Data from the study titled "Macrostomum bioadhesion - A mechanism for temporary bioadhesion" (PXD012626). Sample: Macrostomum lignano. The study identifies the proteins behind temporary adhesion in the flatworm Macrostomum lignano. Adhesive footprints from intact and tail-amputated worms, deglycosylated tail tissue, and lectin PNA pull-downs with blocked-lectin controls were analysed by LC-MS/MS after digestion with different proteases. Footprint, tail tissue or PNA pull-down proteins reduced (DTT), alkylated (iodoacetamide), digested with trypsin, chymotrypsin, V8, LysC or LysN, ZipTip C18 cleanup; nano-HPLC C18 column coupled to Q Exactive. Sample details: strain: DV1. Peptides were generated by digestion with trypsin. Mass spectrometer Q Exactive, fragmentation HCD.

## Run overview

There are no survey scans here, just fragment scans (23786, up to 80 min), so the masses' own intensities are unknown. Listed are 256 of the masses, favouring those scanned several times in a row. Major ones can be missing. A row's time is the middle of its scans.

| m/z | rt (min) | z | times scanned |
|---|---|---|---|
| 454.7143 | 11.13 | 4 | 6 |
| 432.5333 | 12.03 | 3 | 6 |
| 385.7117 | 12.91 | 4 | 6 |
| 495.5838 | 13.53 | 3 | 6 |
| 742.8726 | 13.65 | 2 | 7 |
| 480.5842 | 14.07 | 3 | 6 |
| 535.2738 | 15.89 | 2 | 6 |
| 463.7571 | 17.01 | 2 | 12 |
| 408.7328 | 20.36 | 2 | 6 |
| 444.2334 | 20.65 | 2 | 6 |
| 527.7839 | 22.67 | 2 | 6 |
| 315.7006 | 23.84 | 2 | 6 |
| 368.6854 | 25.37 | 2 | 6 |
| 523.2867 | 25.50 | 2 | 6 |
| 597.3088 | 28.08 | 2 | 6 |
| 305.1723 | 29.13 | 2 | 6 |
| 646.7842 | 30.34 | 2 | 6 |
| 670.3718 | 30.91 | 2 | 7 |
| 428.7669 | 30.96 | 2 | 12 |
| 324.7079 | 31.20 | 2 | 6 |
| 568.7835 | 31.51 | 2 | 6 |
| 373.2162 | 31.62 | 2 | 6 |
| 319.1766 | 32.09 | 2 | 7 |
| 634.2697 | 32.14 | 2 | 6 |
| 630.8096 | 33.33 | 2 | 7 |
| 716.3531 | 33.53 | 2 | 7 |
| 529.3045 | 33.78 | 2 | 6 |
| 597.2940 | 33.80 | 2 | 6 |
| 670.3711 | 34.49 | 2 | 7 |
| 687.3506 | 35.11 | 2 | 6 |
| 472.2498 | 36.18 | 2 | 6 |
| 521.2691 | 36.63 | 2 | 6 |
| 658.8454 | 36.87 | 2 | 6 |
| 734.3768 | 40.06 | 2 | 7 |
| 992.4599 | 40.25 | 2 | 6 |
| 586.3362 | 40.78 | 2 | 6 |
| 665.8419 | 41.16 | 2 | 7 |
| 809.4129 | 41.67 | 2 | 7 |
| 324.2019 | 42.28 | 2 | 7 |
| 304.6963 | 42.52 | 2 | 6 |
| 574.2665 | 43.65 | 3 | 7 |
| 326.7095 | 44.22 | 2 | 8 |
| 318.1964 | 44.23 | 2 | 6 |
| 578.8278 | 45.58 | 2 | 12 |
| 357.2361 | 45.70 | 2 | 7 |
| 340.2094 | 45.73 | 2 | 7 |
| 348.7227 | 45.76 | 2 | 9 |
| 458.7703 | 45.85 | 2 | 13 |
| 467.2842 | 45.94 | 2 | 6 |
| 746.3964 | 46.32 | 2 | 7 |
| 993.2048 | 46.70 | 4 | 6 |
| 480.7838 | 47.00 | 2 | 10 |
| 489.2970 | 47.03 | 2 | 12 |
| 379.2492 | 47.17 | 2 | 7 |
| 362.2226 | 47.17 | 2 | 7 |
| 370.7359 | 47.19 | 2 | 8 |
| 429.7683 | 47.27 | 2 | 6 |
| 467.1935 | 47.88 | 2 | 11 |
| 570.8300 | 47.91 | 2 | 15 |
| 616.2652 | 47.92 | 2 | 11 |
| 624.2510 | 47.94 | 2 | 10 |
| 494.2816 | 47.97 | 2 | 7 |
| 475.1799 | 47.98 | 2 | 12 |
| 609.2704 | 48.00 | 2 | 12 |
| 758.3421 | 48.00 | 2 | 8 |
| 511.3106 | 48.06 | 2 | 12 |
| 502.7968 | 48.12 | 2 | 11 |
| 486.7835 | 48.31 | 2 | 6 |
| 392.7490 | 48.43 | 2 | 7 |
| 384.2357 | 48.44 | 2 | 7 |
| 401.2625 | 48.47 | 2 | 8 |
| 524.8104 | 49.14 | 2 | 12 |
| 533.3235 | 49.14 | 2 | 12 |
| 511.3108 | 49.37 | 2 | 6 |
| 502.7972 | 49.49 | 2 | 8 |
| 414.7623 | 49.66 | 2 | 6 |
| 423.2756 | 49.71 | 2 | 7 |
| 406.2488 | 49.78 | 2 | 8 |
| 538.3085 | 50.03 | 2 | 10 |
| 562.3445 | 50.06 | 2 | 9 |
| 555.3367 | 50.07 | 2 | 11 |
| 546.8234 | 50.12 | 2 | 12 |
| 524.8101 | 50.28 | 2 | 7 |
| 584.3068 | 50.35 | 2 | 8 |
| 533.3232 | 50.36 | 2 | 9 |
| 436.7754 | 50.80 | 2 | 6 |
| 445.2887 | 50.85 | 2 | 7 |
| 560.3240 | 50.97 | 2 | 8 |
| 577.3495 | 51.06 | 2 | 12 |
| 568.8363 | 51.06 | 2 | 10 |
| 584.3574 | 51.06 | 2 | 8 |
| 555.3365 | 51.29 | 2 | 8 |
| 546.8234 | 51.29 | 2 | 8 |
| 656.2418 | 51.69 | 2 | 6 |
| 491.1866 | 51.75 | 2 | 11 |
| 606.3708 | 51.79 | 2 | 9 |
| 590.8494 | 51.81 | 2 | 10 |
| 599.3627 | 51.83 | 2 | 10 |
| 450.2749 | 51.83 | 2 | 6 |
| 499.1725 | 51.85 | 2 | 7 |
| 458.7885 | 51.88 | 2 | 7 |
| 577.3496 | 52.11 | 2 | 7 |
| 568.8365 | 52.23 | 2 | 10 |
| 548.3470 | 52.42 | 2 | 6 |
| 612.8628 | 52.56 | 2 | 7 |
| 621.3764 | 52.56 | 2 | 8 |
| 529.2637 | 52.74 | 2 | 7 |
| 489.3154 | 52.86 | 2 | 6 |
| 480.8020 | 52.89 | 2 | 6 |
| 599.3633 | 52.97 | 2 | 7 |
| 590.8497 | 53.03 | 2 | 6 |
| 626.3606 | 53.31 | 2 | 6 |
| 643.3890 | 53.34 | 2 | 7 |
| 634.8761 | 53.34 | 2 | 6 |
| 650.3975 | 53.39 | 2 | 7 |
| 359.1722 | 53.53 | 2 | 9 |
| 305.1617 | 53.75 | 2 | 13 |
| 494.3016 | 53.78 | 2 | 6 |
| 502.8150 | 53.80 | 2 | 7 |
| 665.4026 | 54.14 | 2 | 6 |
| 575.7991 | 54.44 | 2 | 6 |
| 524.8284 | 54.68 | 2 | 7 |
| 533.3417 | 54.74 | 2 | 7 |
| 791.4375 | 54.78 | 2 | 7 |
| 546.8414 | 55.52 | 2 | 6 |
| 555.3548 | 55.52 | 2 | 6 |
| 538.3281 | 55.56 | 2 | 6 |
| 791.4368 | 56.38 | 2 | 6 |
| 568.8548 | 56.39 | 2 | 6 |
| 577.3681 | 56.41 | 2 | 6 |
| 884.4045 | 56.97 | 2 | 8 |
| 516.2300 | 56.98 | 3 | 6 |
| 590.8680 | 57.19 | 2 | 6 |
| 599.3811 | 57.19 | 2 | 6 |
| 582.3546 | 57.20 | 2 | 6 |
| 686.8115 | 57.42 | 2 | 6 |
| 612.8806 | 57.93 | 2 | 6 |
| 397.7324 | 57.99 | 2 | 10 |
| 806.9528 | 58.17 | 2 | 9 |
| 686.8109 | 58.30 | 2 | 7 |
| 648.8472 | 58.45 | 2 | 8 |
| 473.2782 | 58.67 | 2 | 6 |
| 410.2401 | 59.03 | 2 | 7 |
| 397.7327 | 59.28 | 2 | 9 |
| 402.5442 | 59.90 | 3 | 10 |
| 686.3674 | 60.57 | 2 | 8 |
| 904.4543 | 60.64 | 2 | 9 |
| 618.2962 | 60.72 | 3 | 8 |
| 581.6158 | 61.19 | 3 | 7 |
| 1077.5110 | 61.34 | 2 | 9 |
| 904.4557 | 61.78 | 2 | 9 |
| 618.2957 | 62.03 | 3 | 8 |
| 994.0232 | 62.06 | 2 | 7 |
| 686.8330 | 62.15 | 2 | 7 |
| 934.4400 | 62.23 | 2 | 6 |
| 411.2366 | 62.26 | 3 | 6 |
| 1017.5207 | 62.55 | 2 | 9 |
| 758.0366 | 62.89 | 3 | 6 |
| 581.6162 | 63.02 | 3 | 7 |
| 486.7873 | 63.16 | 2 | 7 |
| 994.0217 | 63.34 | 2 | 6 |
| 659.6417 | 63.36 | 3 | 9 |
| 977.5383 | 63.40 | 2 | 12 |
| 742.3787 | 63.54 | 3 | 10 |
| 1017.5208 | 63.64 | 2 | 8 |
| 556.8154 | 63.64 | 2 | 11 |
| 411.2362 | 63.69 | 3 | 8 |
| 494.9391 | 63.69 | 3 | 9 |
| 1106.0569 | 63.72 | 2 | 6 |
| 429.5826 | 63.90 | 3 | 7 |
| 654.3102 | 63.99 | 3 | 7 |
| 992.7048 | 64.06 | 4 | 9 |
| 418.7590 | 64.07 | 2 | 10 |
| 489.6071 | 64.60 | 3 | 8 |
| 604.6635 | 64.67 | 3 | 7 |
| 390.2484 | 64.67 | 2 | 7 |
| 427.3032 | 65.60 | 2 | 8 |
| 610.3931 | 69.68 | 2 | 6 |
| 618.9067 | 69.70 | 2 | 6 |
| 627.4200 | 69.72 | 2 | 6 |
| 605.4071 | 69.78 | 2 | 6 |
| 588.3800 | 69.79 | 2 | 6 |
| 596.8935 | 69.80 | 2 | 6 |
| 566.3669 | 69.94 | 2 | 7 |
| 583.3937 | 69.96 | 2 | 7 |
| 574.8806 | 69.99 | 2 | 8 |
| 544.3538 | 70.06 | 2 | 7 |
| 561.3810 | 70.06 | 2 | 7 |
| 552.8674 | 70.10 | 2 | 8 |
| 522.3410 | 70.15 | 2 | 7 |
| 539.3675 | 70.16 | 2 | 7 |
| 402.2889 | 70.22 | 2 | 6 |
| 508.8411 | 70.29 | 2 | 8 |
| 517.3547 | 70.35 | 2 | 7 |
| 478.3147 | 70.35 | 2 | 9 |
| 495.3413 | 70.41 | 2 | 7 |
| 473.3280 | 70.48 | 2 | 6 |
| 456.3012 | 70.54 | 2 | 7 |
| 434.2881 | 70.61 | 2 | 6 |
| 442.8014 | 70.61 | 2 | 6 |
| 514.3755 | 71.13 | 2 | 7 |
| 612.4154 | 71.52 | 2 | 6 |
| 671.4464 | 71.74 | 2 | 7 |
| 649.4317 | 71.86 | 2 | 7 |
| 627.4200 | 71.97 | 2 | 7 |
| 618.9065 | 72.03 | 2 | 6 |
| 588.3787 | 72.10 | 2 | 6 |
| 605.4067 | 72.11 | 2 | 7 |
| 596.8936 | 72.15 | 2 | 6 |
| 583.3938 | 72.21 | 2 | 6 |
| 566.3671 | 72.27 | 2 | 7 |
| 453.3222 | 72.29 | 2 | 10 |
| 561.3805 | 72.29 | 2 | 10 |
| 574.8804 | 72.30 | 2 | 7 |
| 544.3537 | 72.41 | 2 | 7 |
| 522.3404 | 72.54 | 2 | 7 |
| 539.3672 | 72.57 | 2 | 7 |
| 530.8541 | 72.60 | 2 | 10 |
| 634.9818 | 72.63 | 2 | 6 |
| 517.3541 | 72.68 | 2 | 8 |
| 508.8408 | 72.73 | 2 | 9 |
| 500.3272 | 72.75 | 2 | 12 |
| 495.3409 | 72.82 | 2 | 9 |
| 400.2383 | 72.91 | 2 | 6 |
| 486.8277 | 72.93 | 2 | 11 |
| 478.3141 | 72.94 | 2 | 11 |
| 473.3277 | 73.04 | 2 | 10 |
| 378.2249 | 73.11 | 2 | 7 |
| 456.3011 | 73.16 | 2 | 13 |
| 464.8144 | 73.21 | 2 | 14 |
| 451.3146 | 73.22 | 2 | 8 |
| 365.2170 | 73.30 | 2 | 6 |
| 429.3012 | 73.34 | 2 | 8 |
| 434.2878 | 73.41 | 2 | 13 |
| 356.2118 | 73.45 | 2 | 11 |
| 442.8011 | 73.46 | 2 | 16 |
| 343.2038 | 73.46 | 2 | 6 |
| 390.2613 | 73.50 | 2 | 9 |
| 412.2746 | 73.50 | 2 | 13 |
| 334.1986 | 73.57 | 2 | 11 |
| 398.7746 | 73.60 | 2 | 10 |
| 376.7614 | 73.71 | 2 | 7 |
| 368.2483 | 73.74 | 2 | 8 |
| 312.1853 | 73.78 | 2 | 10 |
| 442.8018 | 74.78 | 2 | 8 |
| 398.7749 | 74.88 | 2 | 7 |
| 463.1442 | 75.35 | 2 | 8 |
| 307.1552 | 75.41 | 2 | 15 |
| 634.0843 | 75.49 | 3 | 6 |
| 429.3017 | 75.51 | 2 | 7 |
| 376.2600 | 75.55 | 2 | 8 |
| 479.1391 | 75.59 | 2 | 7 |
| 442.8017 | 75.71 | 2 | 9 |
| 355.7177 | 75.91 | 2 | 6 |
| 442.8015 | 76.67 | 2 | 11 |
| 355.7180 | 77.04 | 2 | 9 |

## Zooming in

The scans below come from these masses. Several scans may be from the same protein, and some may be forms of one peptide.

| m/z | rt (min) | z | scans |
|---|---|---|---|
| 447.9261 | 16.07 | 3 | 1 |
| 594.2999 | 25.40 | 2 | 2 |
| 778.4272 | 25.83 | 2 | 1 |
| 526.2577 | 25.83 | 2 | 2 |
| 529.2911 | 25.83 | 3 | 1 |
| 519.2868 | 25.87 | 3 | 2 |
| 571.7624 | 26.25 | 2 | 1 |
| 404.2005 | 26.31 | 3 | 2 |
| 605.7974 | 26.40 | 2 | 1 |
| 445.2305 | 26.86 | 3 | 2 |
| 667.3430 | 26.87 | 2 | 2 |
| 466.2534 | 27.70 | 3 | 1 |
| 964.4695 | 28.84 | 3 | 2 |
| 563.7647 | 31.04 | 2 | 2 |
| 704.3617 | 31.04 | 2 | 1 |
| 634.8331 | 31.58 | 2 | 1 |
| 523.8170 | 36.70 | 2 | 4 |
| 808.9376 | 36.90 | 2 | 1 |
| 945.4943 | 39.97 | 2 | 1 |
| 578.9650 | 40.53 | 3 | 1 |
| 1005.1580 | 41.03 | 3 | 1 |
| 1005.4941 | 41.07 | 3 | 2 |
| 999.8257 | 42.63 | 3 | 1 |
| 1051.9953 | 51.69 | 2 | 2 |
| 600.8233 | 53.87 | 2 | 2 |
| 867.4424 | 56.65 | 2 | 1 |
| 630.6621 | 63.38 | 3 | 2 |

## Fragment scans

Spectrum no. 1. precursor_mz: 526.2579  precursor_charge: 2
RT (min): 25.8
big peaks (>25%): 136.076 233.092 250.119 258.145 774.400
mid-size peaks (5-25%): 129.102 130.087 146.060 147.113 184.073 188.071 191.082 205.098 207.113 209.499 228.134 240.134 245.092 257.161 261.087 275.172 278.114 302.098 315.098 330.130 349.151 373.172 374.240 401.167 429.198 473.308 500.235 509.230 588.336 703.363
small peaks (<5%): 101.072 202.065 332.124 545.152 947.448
First choice: NYADDVVQK (99%)
Source protein: BiP (A0A1I8H5I1)
Identified fragments: {"Imm-Q": 101.072, "y1-H2O": 129.102, "y1-NH3": 130.087, "Imm-Y": 136.076, "y1": 147.113, "int(VQ)": 228.134, "a2": 250.119, "y2-H2O": 257.161, "y2-NH3": 258.145, "b2-NH3": 261.087, "y2": 275.172, "b2": 278.114, "int(ADD)": 302.098, "int(DDV)": 330.130, "b3-NH3": 332.124, "b3": 349.151, "y3": 374.240, "int(ADDV)": 401.167, "int(DDVV)": 429.198, "y4": 473.308, "y5": 588.336, "y6": 703.363, "y7": 774.400}

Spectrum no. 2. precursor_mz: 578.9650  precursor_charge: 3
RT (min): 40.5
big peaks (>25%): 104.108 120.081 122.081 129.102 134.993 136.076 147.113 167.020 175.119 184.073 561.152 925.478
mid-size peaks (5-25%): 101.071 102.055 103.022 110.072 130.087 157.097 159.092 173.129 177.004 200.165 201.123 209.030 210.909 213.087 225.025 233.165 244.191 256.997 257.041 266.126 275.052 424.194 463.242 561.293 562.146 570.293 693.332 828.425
First choice: HQASLSSVPSQFTFAK (90%)
Source protein: Sulfatase N-terminal domain-containing protein (BOX15_Mlig030424g1, A0A267H5J5)
Identified fragments: {"Imm-Q": 101.071, "Imm-H": 110.072, "Imm-F": 120.081, "y1-H2O": 129.102, "y1-NH3": 130.087, "y1": 147.113, "y2-NH3": 201.123, "b2": 266.126, "b4": 424.194, "y8(2+)": 463.242, "b7-H2O": 693.332, "y7": 828.425, "y8": 925.478}

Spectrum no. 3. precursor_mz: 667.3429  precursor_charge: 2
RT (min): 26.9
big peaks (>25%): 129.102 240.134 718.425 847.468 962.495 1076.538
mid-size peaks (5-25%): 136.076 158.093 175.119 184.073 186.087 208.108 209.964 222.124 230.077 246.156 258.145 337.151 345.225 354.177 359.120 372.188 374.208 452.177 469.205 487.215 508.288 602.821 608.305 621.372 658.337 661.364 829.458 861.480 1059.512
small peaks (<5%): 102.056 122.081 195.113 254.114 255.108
First choice: EKNDEPLYVAR (99%)
Source protein: DUF3421 domain-containing protein (A0A1I8HE36)
Identified fragments: {"a1": 102.056, "Imm-Y": 136.076, "y1-NH3": 158.093, "y1": 175.119, "int(ND)": 230.077, "b2-H2O": 240.134, "y2": 246.156, "b2": 258.145, "y3": 345.225, "b3-H2O": 354.177, "int(NDE)": 359.120, "b3": 372.188, "int(PLY)": 374.208, "b4-H2O": 469.205, "b4": 487.215, "y4": 508.288, "y10(2+)": 602.821, "y5": 621.372, "prec-H2O(2+)": 658.337, "y6": 718.425, "y7-H2O": 829.458, "y7": 847.468, "y8": 962.495, "y9-NH3": 1059.512, "y9": 1076.538}

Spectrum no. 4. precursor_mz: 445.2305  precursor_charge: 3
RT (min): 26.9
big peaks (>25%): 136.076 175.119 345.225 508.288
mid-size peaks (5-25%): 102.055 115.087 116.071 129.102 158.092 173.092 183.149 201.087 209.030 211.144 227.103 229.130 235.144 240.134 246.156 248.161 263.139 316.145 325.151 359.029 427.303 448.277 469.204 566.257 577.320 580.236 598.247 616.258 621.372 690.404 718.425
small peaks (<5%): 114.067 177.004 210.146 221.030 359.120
The same neutral mass as scan 3, in a different charge state and at about the same time. Shared peaks include that scan's y1, y2, y3, y4, y5 and y6.
First choice: EKNDEPLYVAR (99%)
Source protein: DUF3421 domain-containing protein (A0A1I8HE36)
Identified fragments: {"a1": 102.055, "Imm-Y": 136.076, "y1-NH3": 158.092, "y1": 175.119, "int(PL-CO)": 183.149, "int(PL)": 211.144, "int(EP)": 227.103, "y2-NH3": 229.130, "int(YV-CO)": 235.144, "b2-H2O": 240.134, "y2": 246.156, "int(YV)": 263.139, "y3": 345.225, "int(NDE)": 359.120, "b4-H2O": 469.204, "y4": 508.288, "b5-H2O": 598.247, "b5": 616.258, "y5": 621.372, "y6": 718.425}

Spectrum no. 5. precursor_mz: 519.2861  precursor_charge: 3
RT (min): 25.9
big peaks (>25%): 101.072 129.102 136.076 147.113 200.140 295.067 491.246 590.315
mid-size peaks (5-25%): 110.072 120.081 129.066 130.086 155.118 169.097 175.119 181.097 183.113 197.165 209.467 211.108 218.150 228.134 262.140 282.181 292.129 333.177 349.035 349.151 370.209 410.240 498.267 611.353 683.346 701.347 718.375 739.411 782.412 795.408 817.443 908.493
First choice: NSKPAIQVQVGSEAK (99%)
Source protein: BiP (A0A1I8H5I1)
Identified fragments: {"Imm-Q": 101.072, "y1-H2O": 129.102, "y1-NH3": 130.086, "y1": 147.113, "y2-H2O": 200.140, "y2": 218.150, "int(PAI)": 282.181, "b7(2+)": 370.209, "int(PAIQ)": 410.240, "y5": 491.246, "b5": 498.267, "y6": 590.315, "b6": 611.353, "y7-NH3": 701.347, "y7": 718.375, "b7": 739.411, "y8": 817.443}

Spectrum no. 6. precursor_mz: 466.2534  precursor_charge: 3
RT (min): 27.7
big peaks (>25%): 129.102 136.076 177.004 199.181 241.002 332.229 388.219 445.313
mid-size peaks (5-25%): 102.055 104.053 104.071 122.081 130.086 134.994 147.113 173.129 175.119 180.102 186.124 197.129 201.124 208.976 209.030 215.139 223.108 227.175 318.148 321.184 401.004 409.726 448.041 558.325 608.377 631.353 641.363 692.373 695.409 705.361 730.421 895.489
First choice: MKEIAESYLGKK (90%)
Source protein: BiP (A0A1I8H5I1)
Identified fragments: {"Imm-E": 102.055, "Imm-M": 104.053, "y1-H2O": 129.102, "y1-NH3": 130.086, "Imm-Y": 136.076, "y1": 147.113, "y3": 332.229, "y4": 445.313, "y5": 608.377, "y6": 695.409, "y8": 895.489}

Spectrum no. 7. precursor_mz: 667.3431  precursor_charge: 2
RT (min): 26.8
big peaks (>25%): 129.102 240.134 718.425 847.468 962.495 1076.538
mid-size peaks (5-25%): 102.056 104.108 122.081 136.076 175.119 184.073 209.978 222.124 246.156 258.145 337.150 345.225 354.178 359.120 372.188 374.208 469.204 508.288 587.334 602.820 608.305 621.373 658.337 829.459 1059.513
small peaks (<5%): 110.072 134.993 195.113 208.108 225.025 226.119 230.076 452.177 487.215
The same precursor as scan 3 and at about the same time. Shared peaks include that scan's y3, y4, y5, y6, y7, y8, y9 and y10(2+).
First choice: EKNDEPLYVAR (99%)
Source protein: DUF3421 domain-containing protein (A0A1I8HE36)
Identified fragments: {"a1": 102.056, "Imm-Y": 136.076, "y1": 175.119, "int(ND)": 230.076, "b2-H2O": 240.134, "y2": 246.156, "b2": 258.145, "y3": 345.225, "b3-H2O": 354.178, "int(NDE)": 359.120, "b3": 372.188, "int(PLY)": 374.208, "b4-H2O": 469.204, "b4": 487.215, "y4": 508.288, "y10(2+)": 602.820, "y5": 621.373, "prec-H2O(2+)": 658.337, "y6": 718.425, "y7-H2O": 829.459, "y7": 847.468, "y8": 962.495, "y9-NH3": 1059.513, "y9": 1076.538}

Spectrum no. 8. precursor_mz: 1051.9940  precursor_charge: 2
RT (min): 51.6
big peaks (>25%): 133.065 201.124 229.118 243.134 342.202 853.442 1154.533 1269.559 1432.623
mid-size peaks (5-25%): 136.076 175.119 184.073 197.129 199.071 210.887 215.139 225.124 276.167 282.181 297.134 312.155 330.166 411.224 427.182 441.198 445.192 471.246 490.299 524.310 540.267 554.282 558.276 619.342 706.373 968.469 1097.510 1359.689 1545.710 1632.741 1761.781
First choice: VEIESLYDGEDFSETLTR (99%)
Source protein: BiP (A0A1I8H5I1)
Identified fragments: {"Imm-Y": 136.076, "y1": 175.119, "int(TL-H2O)": 197.129, "a2": 201.124, "int(TL)": 215.139, "int(EI-H2O)": 225.124, "b2": 229.118, "int(EI)": 243.134, "y2": 276.167, "int(IES-H2O)": 312.155, "int(IES)": 330.166, "b3": 342.202, "b4": 471.246, "y4": 490.299, "b5-H2O": 540.267, "b5": 558.276, "y5": 619.342, "y6": 706.373, "y7": 853.442, "y8": 968.469, "y9": 1097.510, "y10": 1154.533, "y11": 1269.559, "y12": 1432.623, "y13": 1545.710, "y14": 1632.741, "y15": 1761.781}

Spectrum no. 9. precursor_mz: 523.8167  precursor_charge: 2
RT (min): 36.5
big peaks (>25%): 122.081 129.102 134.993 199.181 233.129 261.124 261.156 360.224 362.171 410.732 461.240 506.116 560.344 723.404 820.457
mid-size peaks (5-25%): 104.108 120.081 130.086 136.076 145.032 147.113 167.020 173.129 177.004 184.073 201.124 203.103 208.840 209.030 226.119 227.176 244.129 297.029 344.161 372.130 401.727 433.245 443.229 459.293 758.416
First choice: LLPYTVVNK (99%)
Source protein: BiP (A0A1I8H5I1)
Identified fragments: {"y1-H2O": 129.102, "y1-NH3": 130.086, "Imm-Y": 136.076, "y1": 147.113, "int(TV-CO)": 173.129, "a2": 199.181, "int(TV)": 201.124, "b2": 227.176, "int(PY-CO)": 233.129, "y2-NH3": 244.129, "int(PY)": 261.124, "y2": 261.156, "int(PYT-H2O)": 344.161, "y3": 360.224, "int(PYT)": 362.171, "y7-H2O(2+)": 401.727, "y7(2+)": 410.732, "y4": 459.293, "int(PYTV)": 461.240, "y5": 560.344, "y6": 723.404, "y7": 820.457}

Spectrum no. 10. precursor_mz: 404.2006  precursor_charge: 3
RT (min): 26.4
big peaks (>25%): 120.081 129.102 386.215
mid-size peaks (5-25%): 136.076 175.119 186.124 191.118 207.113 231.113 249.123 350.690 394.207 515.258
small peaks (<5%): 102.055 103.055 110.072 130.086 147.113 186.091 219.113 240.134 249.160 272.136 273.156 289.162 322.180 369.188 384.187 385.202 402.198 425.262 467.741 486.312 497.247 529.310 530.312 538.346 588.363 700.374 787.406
First choice: EFFSGKEPNR (99%)
Source protein: BiP (A0A1I8H5I1)
Identified fragments: {"a1": 102.055, "Imm-F": 120.081, "y1": 175.119, "int(GK)": 186.124, "a2": 249.123, "y2-NH3": 272.136, "int(SGK)": 273.156, "y2": 289.162, "y5(2+)": 322.180, "y6(2+)": 350.690, "y3-NH3": 369.188, "y7-H2O(2+)": 385.202, "y3": 386.215, "y7(2+)": 394.207, "int(SGKE)": 402.198, "y8(2+)": 467.741, "y4-H2O": 497.247, "y4": 515.258, "y6": 700.374, "y7": 787.406}

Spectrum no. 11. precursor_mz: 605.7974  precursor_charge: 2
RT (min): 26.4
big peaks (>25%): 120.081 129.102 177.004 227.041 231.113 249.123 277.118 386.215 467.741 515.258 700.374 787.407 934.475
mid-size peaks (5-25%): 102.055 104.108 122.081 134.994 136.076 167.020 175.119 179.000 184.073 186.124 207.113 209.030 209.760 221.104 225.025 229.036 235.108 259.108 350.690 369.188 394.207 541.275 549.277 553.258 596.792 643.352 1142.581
The same neutral mass as scan 10, at another charge and at about the same time. The peaks in common include that scan's y1, y3, y4, y6, y6(2+), y7, y7(2+) and y8(2+).
First choice: EFFSGKEPNR (99%)
Source protein: BiP (A0A1I8H5I1)
Identified fragments: {"a1": 102.055, "Imm-F": 120.081, "y1": 175.119, "int(GK)": 186.124, "int(FS-CO)": 207.113, "int(FS)": 235.108, "a2": 249.123, "b2-H2O": 259.108, "b2": 277.118, "y6(2+)": 350.690, "y3-NH3": 369.188, "y3": 386.215, "y7(2+)": 394.207, "y8(2+)": 467.741, "y4": 515.258, "y9(2+)": 541.275, "prec-H2O(2+)": 596.792, "y5": 643.352, "y6": 700.374, "y7": 787.407, "y8": 934.475}

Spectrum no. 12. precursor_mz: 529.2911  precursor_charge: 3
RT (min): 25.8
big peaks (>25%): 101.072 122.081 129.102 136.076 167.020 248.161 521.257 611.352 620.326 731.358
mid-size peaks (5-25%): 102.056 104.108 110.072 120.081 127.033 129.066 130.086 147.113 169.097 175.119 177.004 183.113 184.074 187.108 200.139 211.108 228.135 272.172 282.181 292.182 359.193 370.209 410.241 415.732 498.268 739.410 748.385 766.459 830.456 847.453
First choice: NSKPAIQVQVGSETK (99%)
Source protein: a variant or close relative of BiP (A0A1I8H5I1)
Identified fragments: {"Imm-Q": 101.072, "Imm-E": 102.056, "y1-H2O": 129.102, "y1-NH3": 130.086, "y1": 147.113, "b2-H2O": 184.074, "y2": 248.161, "int(PAI)": 282.181, "y3-H2O": 359.193, "b7(2+)": 370.209, "int(PAIQ)": 410.241, "b5": 498.268, "y5": 521.257, "b6": 611.352, "y6": 620.326, "y7-NH3": 731.358, "b7": 739.410, "y7": 748.385, "y8": 847.453}

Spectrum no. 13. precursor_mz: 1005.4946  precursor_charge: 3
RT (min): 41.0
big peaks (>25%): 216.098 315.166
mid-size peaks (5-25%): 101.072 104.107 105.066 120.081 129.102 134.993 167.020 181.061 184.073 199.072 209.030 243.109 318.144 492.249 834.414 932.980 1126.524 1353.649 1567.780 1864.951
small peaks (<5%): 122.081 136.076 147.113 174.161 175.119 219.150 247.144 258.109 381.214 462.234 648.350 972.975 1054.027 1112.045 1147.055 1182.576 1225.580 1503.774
First choice: SQVFSTAADNQPTVTIQVYEGERPM(+15.99)TK picked at isotope +1 (80%); SQVFSTAADNQPTVTIQVYEGERP(+15.99)MTK picked at isotope +1 (20%)
The doubt is over which residue is modified.
Source protein: BiP (A0A1I8H5I1)
Identified fragments (best match): {"Imm-Q": 101.072, "Imm-F": 120.081, "y1-H2O": 129.102, "Imm-Y": 136.076, "y1": 147.113, "b2-NH3": 199.072, "b2": 216.098, "int(VF-CO)": 219.150, "int(NQ)": 243.109, "int(VF)": 247.144, "int(AAD)": 258.109, "b3": 315.166, "b4": 462.234, "y4": 492.249, "y5": 648.350, "y7": 834.414, "y16(2+)": 932.980, "y18(2+)": 1054.027, "y9": 1126.524, "y20(2+)": 1147.055, "y21(2+)": 1182.576, "y10": 1225.580, "y11": 1353.649, "y13-CH4SO": 1503.774, "y13": 1567.780, "y16": 1864.951}

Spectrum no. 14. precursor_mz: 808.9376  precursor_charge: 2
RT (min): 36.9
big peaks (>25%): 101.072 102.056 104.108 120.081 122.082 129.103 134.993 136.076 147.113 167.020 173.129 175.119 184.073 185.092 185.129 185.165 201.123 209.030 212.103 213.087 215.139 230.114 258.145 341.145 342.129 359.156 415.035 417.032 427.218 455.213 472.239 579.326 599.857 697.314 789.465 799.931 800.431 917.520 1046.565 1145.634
First choice: QTELVEQPIRFEK (99%)
Source protein: Sulfatase N-terminal domain-containing protein (BOX15_Mlig030424g1, A0A267H5J5)
Identified fragments: {"a1": 101.072, "Imm-E": 102.056, "Imm-F": 120.081, "y1-H2O": 129.103, "y1": 147.113, "b2-H2O": 212.103, "b2-NH3": 213.087, "b2": 230.114, "y2-H2O": 258.145, "b3-H2O": 341.145, "b3-NH3": 342.129, "b3": 359.156, "b4-NH3": 455.213, "b4": 472.239, "y4": 579.326, "y6": 789.465, "prec-H2O(2+)": 799.931, "prec-H2O(2+)+i": 800.431, "y7": 917.520, "y8": 1046.565, "y9": 1145.634}

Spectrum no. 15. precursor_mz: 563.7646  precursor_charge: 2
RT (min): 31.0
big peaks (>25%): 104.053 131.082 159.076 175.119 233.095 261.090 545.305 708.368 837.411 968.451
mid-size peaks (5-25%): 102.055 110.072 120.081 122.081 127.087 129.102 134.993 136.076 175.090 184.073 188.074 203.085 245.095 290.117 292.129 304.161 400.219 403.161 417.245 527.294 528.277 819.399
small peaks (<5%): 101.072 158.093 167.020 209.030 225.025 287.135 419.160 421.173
First choice: SAMEYQLER (99%)
Source protein: Uncharacterized protein (BOX15_Mlig028719g1, A0A267GZH4)
Identified fragments: {"Imm-Q": 101.072, "Imm-E": 102.055, "Imm-M": 104.053, "a2": 131.082, "Imm-Y": 136.076, "y1-NH3": 158.093, "b2": 159.076, "int(AM-CO)": 175.090, "y1": 175.119, "int(AM)": 203.085, "int(ME-CO)": 233.095, "int(ME)": 261.090, "y2-NH3": 287.135, "b3": 290.117, "int(YQ)": 292.129, "y2": 304.161, "y3-NH3": 400.219, "int(EYQ-H2O)": 403.161, "y3": 417.245, "b4": 419.160, "int(EYQ)": 421.173, "y4-H2O": 527.294, "y4-NH3": 528.277, "y4": 545.305, "y5": 708.368, "y6-H2O": 819.399, "y6": 837.411, "y7": 968.451}

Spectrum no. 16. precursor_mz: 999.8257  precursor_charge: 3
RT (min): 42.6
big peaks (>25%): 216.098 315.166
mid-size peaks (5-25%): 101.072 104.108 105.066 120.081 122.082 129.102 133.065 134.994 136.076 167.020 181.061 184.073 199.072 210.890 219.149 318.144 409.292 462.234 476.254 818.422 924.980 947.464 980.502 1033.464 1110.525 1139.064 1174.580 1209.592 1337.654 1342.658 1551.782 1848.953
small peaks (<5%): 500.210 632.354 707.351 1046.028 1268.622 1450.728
First choice: SQVFSTAADNQPTVTIQVYEGERPMTK (99%)
Source protein: BiP (A0A1I8H5I1)
Identified fragments: {"Imm-Q": 101.072, "Imm-F": 120.081, "y1-H2O": 129.102, "Imm-Y": 136.076, "b2-NH3": 199.072, "b2": 216.098, "b3": 315.166, "b4": 462.234, "y4": 476.254, "y5": 632.354, "y7": 818.422, "y16(2+)": 924.980, "y8": 947.464, "y17-NH3(2+)": 980.502, "y18(2+)": 1046.028, "y9": 1110.525, "y20(2+)": 1139.064, "y21(2+)": 1174.580, "y10": 1209.592, "y23(2+)": 1268.622, "y11": 1337.654, "y12": 1450.728, "y13": 1551.782, "y16": 1848.953}

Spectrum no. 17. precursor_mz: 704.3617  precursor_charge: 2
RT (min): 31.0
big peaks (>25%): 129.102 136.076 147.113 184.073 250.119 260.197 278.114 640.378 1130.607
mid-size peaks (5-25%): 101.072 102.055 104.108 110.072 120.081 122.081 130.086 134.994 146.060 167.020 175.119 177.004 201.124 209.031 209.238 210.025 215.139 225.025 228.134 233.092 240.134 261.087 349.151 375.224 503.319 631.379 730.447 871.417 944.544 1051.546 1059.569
Compared with scan 1, the neutral mass is about 356.21 Da heavier. The peaks in common include that scan's b2, b3 and y1. Shifted by that mass: that scan's y2 to 631.379 (y5 here), y3 to 730.447 (y6 here), y5 to 944.544 (y8 here), y6 to 1059.569 (y9 here), y7 to 1130.607 (y10 here).
First choice: NYADDVVQKDIK (99%)
Source protein: BiP (A0A1I8H5I1)
Identified fragments: {"Imm-Q": 101.072, "y1-H2O": 129.102, "y1-NH3": 130.086, "Imm-Y": 136.076, "y1": 147.113, "int(VQ)": 228.134, "a2": 250.119, "y2": 260.197, "b2-NH3": 261.087, "b2": 278.114, "b3": 349.151, "y3": 375.224, "y4": 503.319, "y5": 631.379, "y6": 730.447, "y8": 944.544, "y9": 1059.569, "y10": 1130.607}

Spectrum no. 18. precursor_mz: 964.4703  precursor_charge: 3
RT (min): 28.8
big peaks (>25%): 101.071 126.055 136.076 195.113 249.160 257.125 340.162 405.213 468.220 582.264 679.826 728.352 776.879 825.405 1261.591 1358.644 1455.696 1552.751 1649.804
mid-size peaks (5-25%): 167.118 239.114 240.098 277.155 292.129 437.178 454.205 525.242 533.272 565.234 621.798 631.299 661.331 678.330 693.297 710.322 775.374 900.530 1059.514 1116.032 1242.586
First choice: LYQQQGGPGGQQPPPPPGGEKDSSKDEL (90%)
Source protein: a variant or close relative of BiP (A0A1I8H5I1)
Identified fragments: {"Imm-Q": 101.071, "Imm-Y": 136.076, "int(PP-CO)": 167.118, "int(PP)": 195.113, "a2": 249.160, "int(QQ)": 257.125, "b2": 277.155, "int(YQ)": 292.129, "int(QGGP)": 340.162, "b3": 405.213, "int(PGGQQ)": 468.220, "b4": 533.272, "y12(2+)": 631.299, "b5": 661.331, "y6": 678.330, "y13(2+)": 679.826, "y14(2+)": 728.352, "b7": 775.374, "y15(2+)": 776.879, "y16(2+)": 825.405, "y23(2+)": 1116.032, "b12": 1242.586, "y12": 1261.591, "y13": 1358.644, "y14": 1455.696, "y15": 1552.751, "y16": 1649.804}

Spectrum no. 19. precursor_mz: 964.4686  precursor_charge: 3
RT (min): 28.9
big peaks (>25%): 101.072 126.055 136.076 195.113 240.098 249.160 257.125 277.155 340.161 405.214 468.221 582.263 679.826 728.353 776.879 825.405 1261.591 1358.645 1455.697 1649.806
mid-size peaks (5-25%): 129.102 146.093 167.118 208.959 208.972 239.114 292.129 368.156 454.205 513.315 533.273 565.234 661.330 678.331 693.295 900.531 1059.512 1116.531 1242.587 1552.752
Same precursor as scan 18 and at about the same time. Recurring here: scan 18's y13, y13(2+), y14, y14(2+), y15, y15(2+), y16 and y16(2+).
First choice: LYQQQGGPGGQQPPPPPGGEKDSSKDEL (90%)
Source protein: a variant or close relative of BiP (A0A1I8H5I1)
Identified fragments: {"Imm-Q": 101.072, "Imm-Y": 136.076, "int(PP-CO)": 167.118, "int(PP)": 195.113, "a2": 249.160, "int(QQ)": 257.125, "b2": 277.155, "int(YQ)": 292.129, "int(QGGP)": 340.161, "b3": 405.214, "int(PGGQQ)": 468.221, "b4": 533.273, "b5": 661.330, "y6": 678.331, "y13(2+)": 679.826, "y14(2+)": 728.353, "y15(2+)": 776.879, "y16(2+)": 825.405, "b12": 1242.587, "y12": 1261.591, "y13": 1358.645, "y14": 1455.697, "y15": 1552.752, "y16": 1649.806}

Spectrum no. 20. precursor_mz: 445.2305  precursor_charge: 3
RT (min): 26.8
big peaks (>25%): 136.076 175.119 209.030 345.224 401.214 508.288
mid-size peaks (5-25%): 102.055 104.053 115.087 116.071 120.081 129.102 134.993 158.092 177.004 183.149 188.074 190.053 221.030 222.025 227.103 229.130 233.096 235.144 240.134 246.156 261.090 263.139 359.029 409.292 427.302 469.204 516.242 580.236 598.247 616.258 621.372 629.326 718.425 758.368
Same precursor as scan 4 and at about the same time. Shared peaks include that scan's b5, y1, y2, y3, y4, y5 and y6.
First choice: EKNDEPLYVAR (99%)
Source protein: DUF3421 domain-containing protein (A0A1I8HE36)
Identified fragments: {"a1": 102.055, "Imm-Y": 136.076, "y1-NH3": 158.092, "y1": 175.119, "int(EP)": 227.103, "y2-NH3": 229.130, "int(YV-CO)": 235.144, "b2-H2O": 240.134, "y2": 246.156, "int(YV)": 263.139, "y3": 345.224, "b4-H2O": 469.204, "y4": 508.288, "b5-H2O": 598.247, "b5": 616.258, "y5": 621.372, "y6": 718.425}

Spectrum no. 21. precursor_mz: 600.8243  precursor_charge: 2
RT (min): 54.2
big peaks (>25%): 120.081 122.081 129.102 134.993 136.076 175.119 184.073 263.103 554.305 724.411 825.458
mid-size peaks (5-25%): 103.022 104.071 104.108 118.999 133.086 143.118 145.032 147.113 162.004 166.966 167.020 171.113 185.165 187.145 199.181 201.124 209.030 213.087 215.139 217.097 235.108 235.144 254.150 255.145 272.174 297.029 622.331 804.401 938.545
First choice: FDLTGIPNAPR (99%)
Source protein: BiP (A0A1I8H5I1)
Identified fragments: {"Imm-F": 120.081, "int(GI-CO)": 143.118, "int(GI)": 171.113, "y1": 175.119, "int(LT-CO)": 187.145, "int(LT)": 215.139, "a2": 235.108, "y2-NH3": 255.145, "b2": 263.103, "y2": 272.174, "y5": 554.305, "y7": 724.411, "y8": 825.458, "y9": 938.545}

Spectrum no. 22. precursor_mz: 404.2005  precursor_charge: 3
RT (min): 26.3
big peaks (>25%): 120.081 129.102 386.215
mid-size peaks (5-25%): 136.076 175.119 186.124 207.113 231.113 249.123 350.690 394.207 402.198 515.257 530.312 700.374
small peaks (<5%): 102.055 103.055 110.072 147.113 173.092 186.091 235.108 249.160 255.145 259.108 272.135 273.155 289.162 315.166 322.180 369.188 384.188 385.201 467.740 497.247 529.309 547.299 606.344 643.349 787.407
Same precursor as scan 10 and at about the same time. Recurring here: scan 10's y3, y4, y5(2+), y6, y6(2+), y7, y7(2+) and y8(2+).
First choice: EFFSGKEPNR (99%)
Source protein: BiP (A0A1I8H5I1)
Identified fragments: {"a1": 102.055, "Imm-F": 120.081, "y1": 175.119, "int(GK)": 186.124, "int(FS-CO)": 207.113, "int(FS)": 235.108, "a2": 249.123, "int(SGK-H2O)": 255.145, "b2-H2O": 259.108, "y2-NH3": 272.135, "int(SGK)": 273.155, "y2": 289.162, "int(GKE)": 315.166, "y5(2+)": 322.180, "y6(2+)": 350.690, "y3-NH3": 369.188, "y7-H2O(2+)": 385.201, "y3": 386.215, "y7(2+)": 394.207, "int(SGKE)": 402.198, "y8(2+)": 467.740, "y4-H2O": 497.247, "y4": 515.257, "y5": 643.349, "y6": 700.374, "y7": 787.407}

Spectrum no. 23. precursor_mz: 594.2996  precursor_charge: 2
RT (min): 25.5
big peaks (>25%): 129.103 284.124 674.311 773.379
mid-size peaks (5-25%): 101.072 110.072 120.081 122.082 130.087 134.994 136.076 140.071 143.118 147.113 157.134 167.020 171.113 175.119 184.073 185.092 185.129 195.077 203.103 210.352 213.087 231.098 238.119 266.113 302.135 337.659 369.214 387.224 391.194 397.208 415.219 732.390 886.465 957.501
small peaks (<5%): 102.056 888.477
First choice: ETAIVPADSER (99%)
Source protein: Sulfatase N-terminal domain-containing protein (BOX15_Mlig030424g1, A0A267H5J5)
Identified fragments: {"a1": 102.056, "int(AI-CO)": 157.134, "y1": 175.119, "int(AI)": 185.129, "a2": 203.103, "b2-H2O": 213.087, "b2": 231.098, "b3-H2O": 284.124, "b3": 302.135, "y6(2+)": 337.659, "a4": 387.224, "y3": 391.194, "b4-H2O": 397.208, "b4": 415.219, "y6": 674.311, "y7": 773.379, "y8": 886.465, "y9": 957.501}

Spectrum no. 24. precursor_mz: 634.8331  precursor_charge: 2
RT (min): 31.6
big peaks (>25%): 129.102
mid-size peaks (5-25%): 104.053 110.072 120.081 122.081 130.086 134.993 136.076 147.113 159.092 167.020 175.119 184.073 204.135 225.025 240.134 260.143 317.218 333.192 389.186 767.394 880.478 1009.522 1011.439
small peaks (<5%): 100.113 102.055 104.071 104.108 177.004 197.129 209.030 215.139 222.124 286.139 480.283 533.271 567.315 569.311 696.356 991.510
Against scan 6, this peptide measures about 128.09 Da lighter. The peaks in common include that scan's y1. Moved by the same mass: that scan's y4 to 317.218 (y3 here), y5 to 480.283 (y4 here), y6 to 567.315 (y5 here), y8 to 767.394 (y7 here).
First choice: MKEIAESYLGK (99%)
Source protein: BiP (A0A1I8H5I1)
Identified fragments: {"Imm-E": 102.055, "Imm-M": 104.053, "y1-H2O": 129.102, "y1-NH3": 130.086, "Imm-Y": 136.076, "y1": 147.113, "y2": 204.135, "b2": 260.143, "y3": 317.218, "b3": 389.186, "y4": 480.283, "b9(2+)": 533.271, "y5": 567.315, "y10(2+)": 569.311, "y6": 696.356, "y7": 767.394, "y8": 880.478, "y9-H2O": 991.510, "y9": 1009.522}

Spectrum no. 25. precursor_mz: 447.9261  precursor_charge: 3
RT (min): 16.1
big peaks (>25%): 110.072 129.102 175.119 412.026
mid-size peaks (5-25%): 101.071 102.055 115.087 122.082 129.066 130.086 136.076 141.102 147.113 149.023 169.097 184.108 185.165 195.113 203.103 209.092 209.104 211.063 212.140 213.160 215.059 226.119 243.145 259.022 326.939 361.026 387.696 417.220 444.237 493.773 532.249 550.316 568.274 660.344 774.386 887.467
First choice: NKIVINKDQNR (99%)
Source protein: BiP (A0A1I8H5I1)
Identified fragments: {"Imm-Q": 101.071, "y1": 175.119, "b2-NH3": 226.119, "b2": 243.145, "y6(2+)": 387.696, "y3": 417.220, "y7(2+)": 444.237, "y8(2+)": 493.773, "y4": 532.249, "y9(2+)": 550.316, "y5": 660.344, "y6": 774.386, "y7": 887.467}

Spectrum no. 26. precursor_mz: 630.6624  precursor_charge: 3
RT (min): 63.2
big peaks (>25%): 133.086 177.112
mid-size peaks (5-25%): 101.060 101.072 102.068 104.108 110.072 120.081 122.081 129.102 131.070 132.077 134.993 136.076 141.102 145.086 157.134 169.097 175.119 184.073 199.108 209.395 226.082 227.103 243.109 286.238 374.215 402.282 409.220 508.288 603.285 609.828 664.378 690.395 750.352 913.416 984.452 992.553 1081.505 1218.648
First choice: NQLTTNPENTIFDVKR (90%)
Source protein: BiP (A0A1I8H5I1)
Identified fragments: {"Imm-Q": 101.072, "Imm-F": 120.081, "y1": 175.119, "b2-NH3": 226.082, "b2": 243.109, "y3": 402.282, "y10(2+)": 609.828, "y5": 664.378, "y8": 992.553, "y10": 1218.648}

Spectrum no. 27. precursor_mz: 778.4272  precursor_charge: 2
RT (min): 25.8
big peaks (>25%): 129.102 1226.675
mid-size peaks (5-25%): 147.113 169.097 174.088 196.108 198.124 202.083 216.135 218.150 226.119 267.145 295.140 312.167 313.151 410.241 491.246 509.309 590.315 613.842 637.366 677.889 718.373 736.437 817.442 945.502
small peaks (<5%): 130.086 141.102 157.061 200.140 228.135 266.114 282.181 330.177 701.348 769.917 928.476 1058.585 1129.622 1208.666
Same neutral mass as scan 5, in a different charge state and at about the same time. Shared peaks include scan 5's y1, y2, y5, y6, y7 and y8.
First choice: NSKPAIQVQVGSEAK (99%)
Source protein: BiP (A0A1I8H5I1)
Identified fragments: {"y1-H2O": 129.102, "y1-NH3": 130.086, "int(PA-CO)": 141.102, "y1": 147.113, "int(PA)": 169.097, "a2": 174.088, "int(SK-H2O)": 198.124, "y2-H2O": 200.140, "b2": 202.083, "int(SK)": 216.135, "y2": 218.150, "int(QV)": 228.135, "int(PAI)": 282.181, "b3-H2O": 312.167, "b3-NH3": 313.151, "b3": 330.177, "int(PAIQ)": 410.241, "y5": 491.246, "int(PAIQV)": 509.309, "y6": 590.315, "y12(2+)": 613.842, "int(PAIQVQ)": 637.366, "y13(2+)": 677.889, "y7-NH3": 701.348, "y7": 718.373, "prec-NH3(2+)": 769.917, "y8": 817.442, "y9-NH3": 928.476, "y9": 945.502, "y10": 1058.585, "y11": 1129.622, "y12-H2O": 1208.666, "y12": 1226.675}

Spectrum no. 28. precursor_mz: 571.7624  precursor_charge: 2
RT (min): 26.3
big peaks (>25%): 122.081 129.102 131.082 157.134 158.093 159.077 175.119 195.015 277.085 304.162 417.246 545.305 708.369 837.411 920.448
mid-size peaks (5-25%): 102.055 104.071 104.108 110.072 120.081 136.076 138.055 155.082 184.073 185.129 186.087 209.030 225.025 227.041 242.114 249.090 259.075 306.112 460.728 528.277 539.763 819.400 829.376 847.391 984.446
Relative to scan 15, the neutral mass is about 16.00 Da heavier. Recurring here: that scan's b2, y1, y2, y3, y4, y5 and y6. Moved by the same mass: that scan's b3 to 306.112, y7 to 984.446.
First choice: SAM(+15.99)EYQLER (99%)
Source protein: Uncharacterized protein (BOX15_Mlig028719g1, A0A267GZH4)
Identified fragments: {"Imm-E": 102.055, "a2": 131.082, "Imm-Y": 136.076, "y1-NH3": 158.093, "b2": 159.077, "y1": 175.119, "b3-CH4SO": 242.114, "int(M(+15.99)E-CO)": 249.090, "int(M(+15.99)E-H2O)": 259.075, "int(M(+15.99)E)": 277.085, "y2": 304.162, "b3": 306.112, "y3": 417.246, "y4-NH3": 528.277, "prec-CH4SO(2+)": 539.763, "y4": 545.305, "y5": 708.369, "y6-H2O": 819.400, "y6": 837.411, "y7-CH4SO": 920.448, "y7": 984.446}

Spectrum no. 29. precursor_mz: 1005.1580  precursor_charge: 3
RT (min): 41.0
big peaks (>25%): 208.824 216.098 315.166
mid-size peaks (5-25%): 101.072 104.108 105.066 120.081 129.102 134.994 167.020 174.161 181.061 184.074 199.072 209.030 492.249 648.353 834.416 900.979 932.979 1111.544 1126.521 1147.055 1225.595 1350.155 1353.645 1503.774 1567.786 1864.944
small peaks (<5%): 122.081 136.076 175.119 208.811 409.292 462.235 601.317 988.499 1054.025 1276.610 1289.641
Compared with scan 16, the neutral mass is about 16.00 Da heavier. Recurring here: scan 16's b2, b3 and b4. Shifted by that mass: that scan's y4 to 492.249, y5 to 648.353, y7 to 834.416, y9 to 1126.521, y10 to 1225.595.
First choice: SQVFSTAADNQPTVTIQVYEGERPM(+15.99)TK (99%)
Source protein: BiP (A0A1I8H5I1)
Identified fragments: {"Imm-Q": 101.072, "Imm-F": 120.081, "y1-H2O": 129.102, "Imm-Y": 136.076, "b2-NH3": 199.072, "b2": 216.098, "b3": 315.166, "b4": 462.235, "y4": 492.249, "y5": 648.353, "y7": 834.416, "y16-CH4SO(2+)": 900.979, "y16(2+)": 932.979, "y17-NH3(2+)": 988.499, "y18(2+)": 1054.025, "y19(2+)": 1111.544, "y9": 1126.521, "y20(2+)": 1147.055, "y10": 1225.595, "y23(2+)": 1276.610, "y24(2+)": 1350.155, "y11": 1353.645, "y13-CH4SO": 1503.774, "y13": 1567.786, "y16": 1864.944}

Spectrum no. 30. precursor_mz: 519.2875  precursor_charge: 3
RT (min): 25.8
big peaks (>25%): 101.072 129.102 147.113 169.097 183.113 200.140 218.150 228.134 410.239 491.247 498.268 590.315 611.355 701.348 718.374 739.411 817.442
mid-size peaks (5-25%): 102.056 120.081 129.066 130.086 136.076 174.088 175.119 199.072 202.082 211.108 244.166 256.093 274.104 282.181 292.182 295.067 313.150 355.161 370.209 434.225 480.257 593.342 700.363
Same neutral mass as scan 27, in a different charge state and at about the same time. Shared peaks include scan 27's b2, y1, y2, y5, y6, y7 and y8.
First choice: NSKPAIQVQVGSEAK (99%)
Source protein: BiP (A0A1I8H5I1)
Identified fragments: {"Imm-Q": 101.072, "Imm-E": 102.056, "y1-H2O": 129.102, "y1-NH3": 130.086, "y1": 147.113, "int(PA)": 169.097, "a2": 174.088, "y2-H2O": 200.140, "b2": 202.082, "y2": 218.150, "int(QV)": 228.134, "int(GSE-H2O)": 256.093, "int(GSE)": 274.104, "int(PAI)": 282.181, "b3-NH3": 313.150, "b7(2+)": 370.209, "int(PAIQ)": 410.239, "y4": 434.225, "b5-H2O": 480.257, "y5": 491.247, "b5": 498.268, "y6": 590.315, "b6-H2O": 593.342, "b6": 611.355, "y7-H2O": 700.363, "y7-NH3": 701.348, "y7": 718.374, "b7": 739.411, "y8": 817.442}

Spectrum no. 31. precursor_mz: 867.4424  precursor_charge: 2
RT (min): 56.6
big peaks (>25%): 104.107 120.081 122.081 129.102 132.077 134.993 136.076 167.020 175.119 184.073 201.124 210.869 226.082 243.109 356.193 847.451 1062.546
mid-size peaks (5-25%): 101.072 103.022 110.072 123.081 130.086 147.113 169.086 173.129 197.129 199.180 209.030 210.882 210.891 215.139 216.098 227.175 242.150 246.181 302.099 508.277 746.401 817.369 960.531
Against scan 26, the neutral mass is about 156.10 Da lighter. The peaks in common include that scan's b2. Moved by the same mass: that scan's y3 to 246.181 (y2 here), y5 to 508.277 (y4 here), y10 to 1062.546 (y9 here).
First choice: NQLTTNPENTIFDVK (90%)
Source protein: BiP (A0A1I8H5I1)
Identified fragments: {"Imm-Q": 101.072, "Imm-F": 120.081, "y1-H2O": 129.102, "y1-NH3": 130.086, "y1": 147.113, "b2-NH3": 226.082, "b2": 243.109, "y2": 246.181, "b3": 356.193, "y4": 508.277, "y9": 1062.546}

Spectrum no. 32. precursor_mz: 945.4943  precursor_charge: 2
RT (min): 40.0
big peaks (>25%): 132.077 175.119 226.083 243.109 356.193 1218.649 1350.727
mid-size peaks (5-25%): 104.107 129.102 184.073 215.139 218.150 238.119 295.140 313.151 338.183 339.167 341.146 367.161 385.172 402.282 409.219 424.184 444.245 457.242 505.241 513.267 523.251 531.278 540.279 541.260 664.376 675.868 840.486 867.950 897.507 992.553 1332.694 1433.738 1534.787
The same neutral mass as scan 26, in a different charge state, but 23 min earlier. Shared peaks include that scan's b2, y1, y3, y5, y8 and y10.
First choice: NQLTTNPENTIFDVKR (99%)
Source protein: BiP (A0A1I8H5I1)
Identified fragments: {"y1": 175.119, "int(LT)": 215.139, "b2-NH3": 226.083, "b2": 243.109, "int(TNP-H2O)": 295.140, "int(TNP)": 313.151, "b3-H2O": 338.183, "b3-NH3": 339.167, "int(NPE)": 341.146, "b3": 356.193, "y3": 402.282, "b4": 457.242, "b5-H2O": 540.279, "b5-NH3": 541.260, "y5": 664.376, "y8": 992.553, "y10": 1218.649, "y11": 1332.694, "y12": 1433.738, "y13": 1534.787}
Looks chimeric with: VGPGTEPGADLGPVISPEAK (2+), giving y2 218.150, y4 444.245, y5 531.278, y8 840.486, y9 897.507, y14 1350.727

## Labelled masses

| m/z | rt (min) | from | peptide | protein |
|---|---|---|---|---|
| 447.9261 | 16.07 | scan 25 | NKIVINKDQNR | BiP (A0A1I8H5I1) |
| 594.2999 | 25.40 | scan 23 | ETAIVPADSER | Sulfatase N-terminal domain-containing protein (A0A267H5J5) |
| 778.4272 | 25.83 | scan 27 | NSKPAIQVQVGSEAK | BiP (A0A1I8H5I1) |
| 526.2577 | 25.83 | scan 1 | NYADDVVQK | BiP (A0A1I8H5I1) |
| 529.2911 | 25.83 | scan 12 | NSKPAIQVQVGSETK | a variant or close relative of BiP (A0A1I8H5I1) |
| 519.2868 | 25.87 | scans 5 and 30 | NSKPAIQVQVGSEAK | BiP (A0A1I8H5I1) |
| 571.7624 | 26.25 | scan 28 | SAM(+15.99)EYQLER | Uncharacterized protein (A0A267GZH4) |
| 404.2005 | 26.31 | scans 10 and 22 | EFFSGKEPNR | BiP (A0A1I8H5I1) |
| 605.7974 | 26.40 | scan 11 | EFFSGKEPNR | BiP (A0A1I8H5I1) |
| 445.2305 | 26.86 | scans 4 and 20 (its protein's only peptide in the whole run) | EKNDEPLYVAR | DUF3421 domain-containing protein (A0A1I8HE36) (rests on one peptide) |
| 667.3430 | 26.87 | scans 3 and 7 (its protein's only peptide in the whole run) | EKNDEPLYVAR | DUF3421 domain-containing protein (A0A1I8HE36) (rests on one peptide) |
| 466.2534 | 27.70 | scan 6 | MKEIAESYLGKK | BiP (A0A1I8H5I1) |
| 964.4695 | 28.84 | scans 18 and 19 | LYQQQGGPGGQQPPPPPGGEKDSSKDEL | a variant or close relative of BiP (A0A1I8H5I1) |
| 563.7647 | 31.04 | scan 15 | SAMEYQLER | Uncharacterized protein (A0A267GZH4) |
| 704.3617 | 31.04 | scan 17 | NYADDVVQKDIK | BiP (A0A1I8H5I1) |
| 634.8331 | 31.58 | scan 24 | MKEIAESYLGK | BiP (A0A1I8H5I1) |
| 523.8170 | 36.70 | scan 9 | LLPYTVVNK | BiP (A0A1I8H5I1) |
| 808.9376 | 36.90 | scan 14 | QTELVEQPIRFEK | Sulfatase N-terminal domain-containing protein (A0A267H5J5) |
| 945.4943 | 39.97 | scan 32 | NQLTTNPENTIFDVKR | BiP (A0A1I8H5I1) |
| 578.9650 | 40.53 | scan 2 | HQASLSSVPSQFTFAK | Sulfatase N-terminal domain-containing protein (A0A267H5J5) |
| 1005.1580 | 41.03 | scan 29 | SQVFSTAADNQPTVTIQVYEGERPM(+15.99)TK | BiP (A0A1I8H5I1) |
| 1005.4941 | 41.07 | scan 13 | SQVFSTAADNQPTVTIQVYEGERPM(+15.99)TK picked at isotope +1 (site uncertain) | BiP (A0A1I8H5I1) |
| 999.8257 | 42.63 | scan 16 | SQVFSTAADNQPTVTIQVYEGERPMTK | BiP (A0A1I8H5I1) |
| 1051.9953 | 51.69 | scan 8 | VEIESLYDGEDFSETLTR | BiP (A0A1I8H5I1) |
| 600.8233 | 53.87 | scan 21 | FDLTGIPNAPR | BiP (A0A1I8H5I1) |
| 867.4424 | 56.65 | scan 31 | NQLTTNPENTIFDVK | BiP (A0A1I8H5I1) |
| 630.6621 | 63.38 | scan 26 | NQLTTNPENTIFDVKR | BiP (A0A1I8H5I1) |

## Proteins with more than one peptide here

- Scans 1, 5, 6, 8, 9, 10, 11, 12, 13, 16, 17, 18, 19, 21, 22, 24, 25, 26, 27, 29, 30, 31 and 32: 15 peptides of BiP (A0A1I8H5I1) or of its close relatives.
- Scans 2, 14 and 23: 3 peptides of Sulfatase N-terminal domain-containing protein (BOX15_Mlig030424g1, A0A267H5J5). These scans cover residues 257-269, 520-530 and 545-560 of its 588 residues.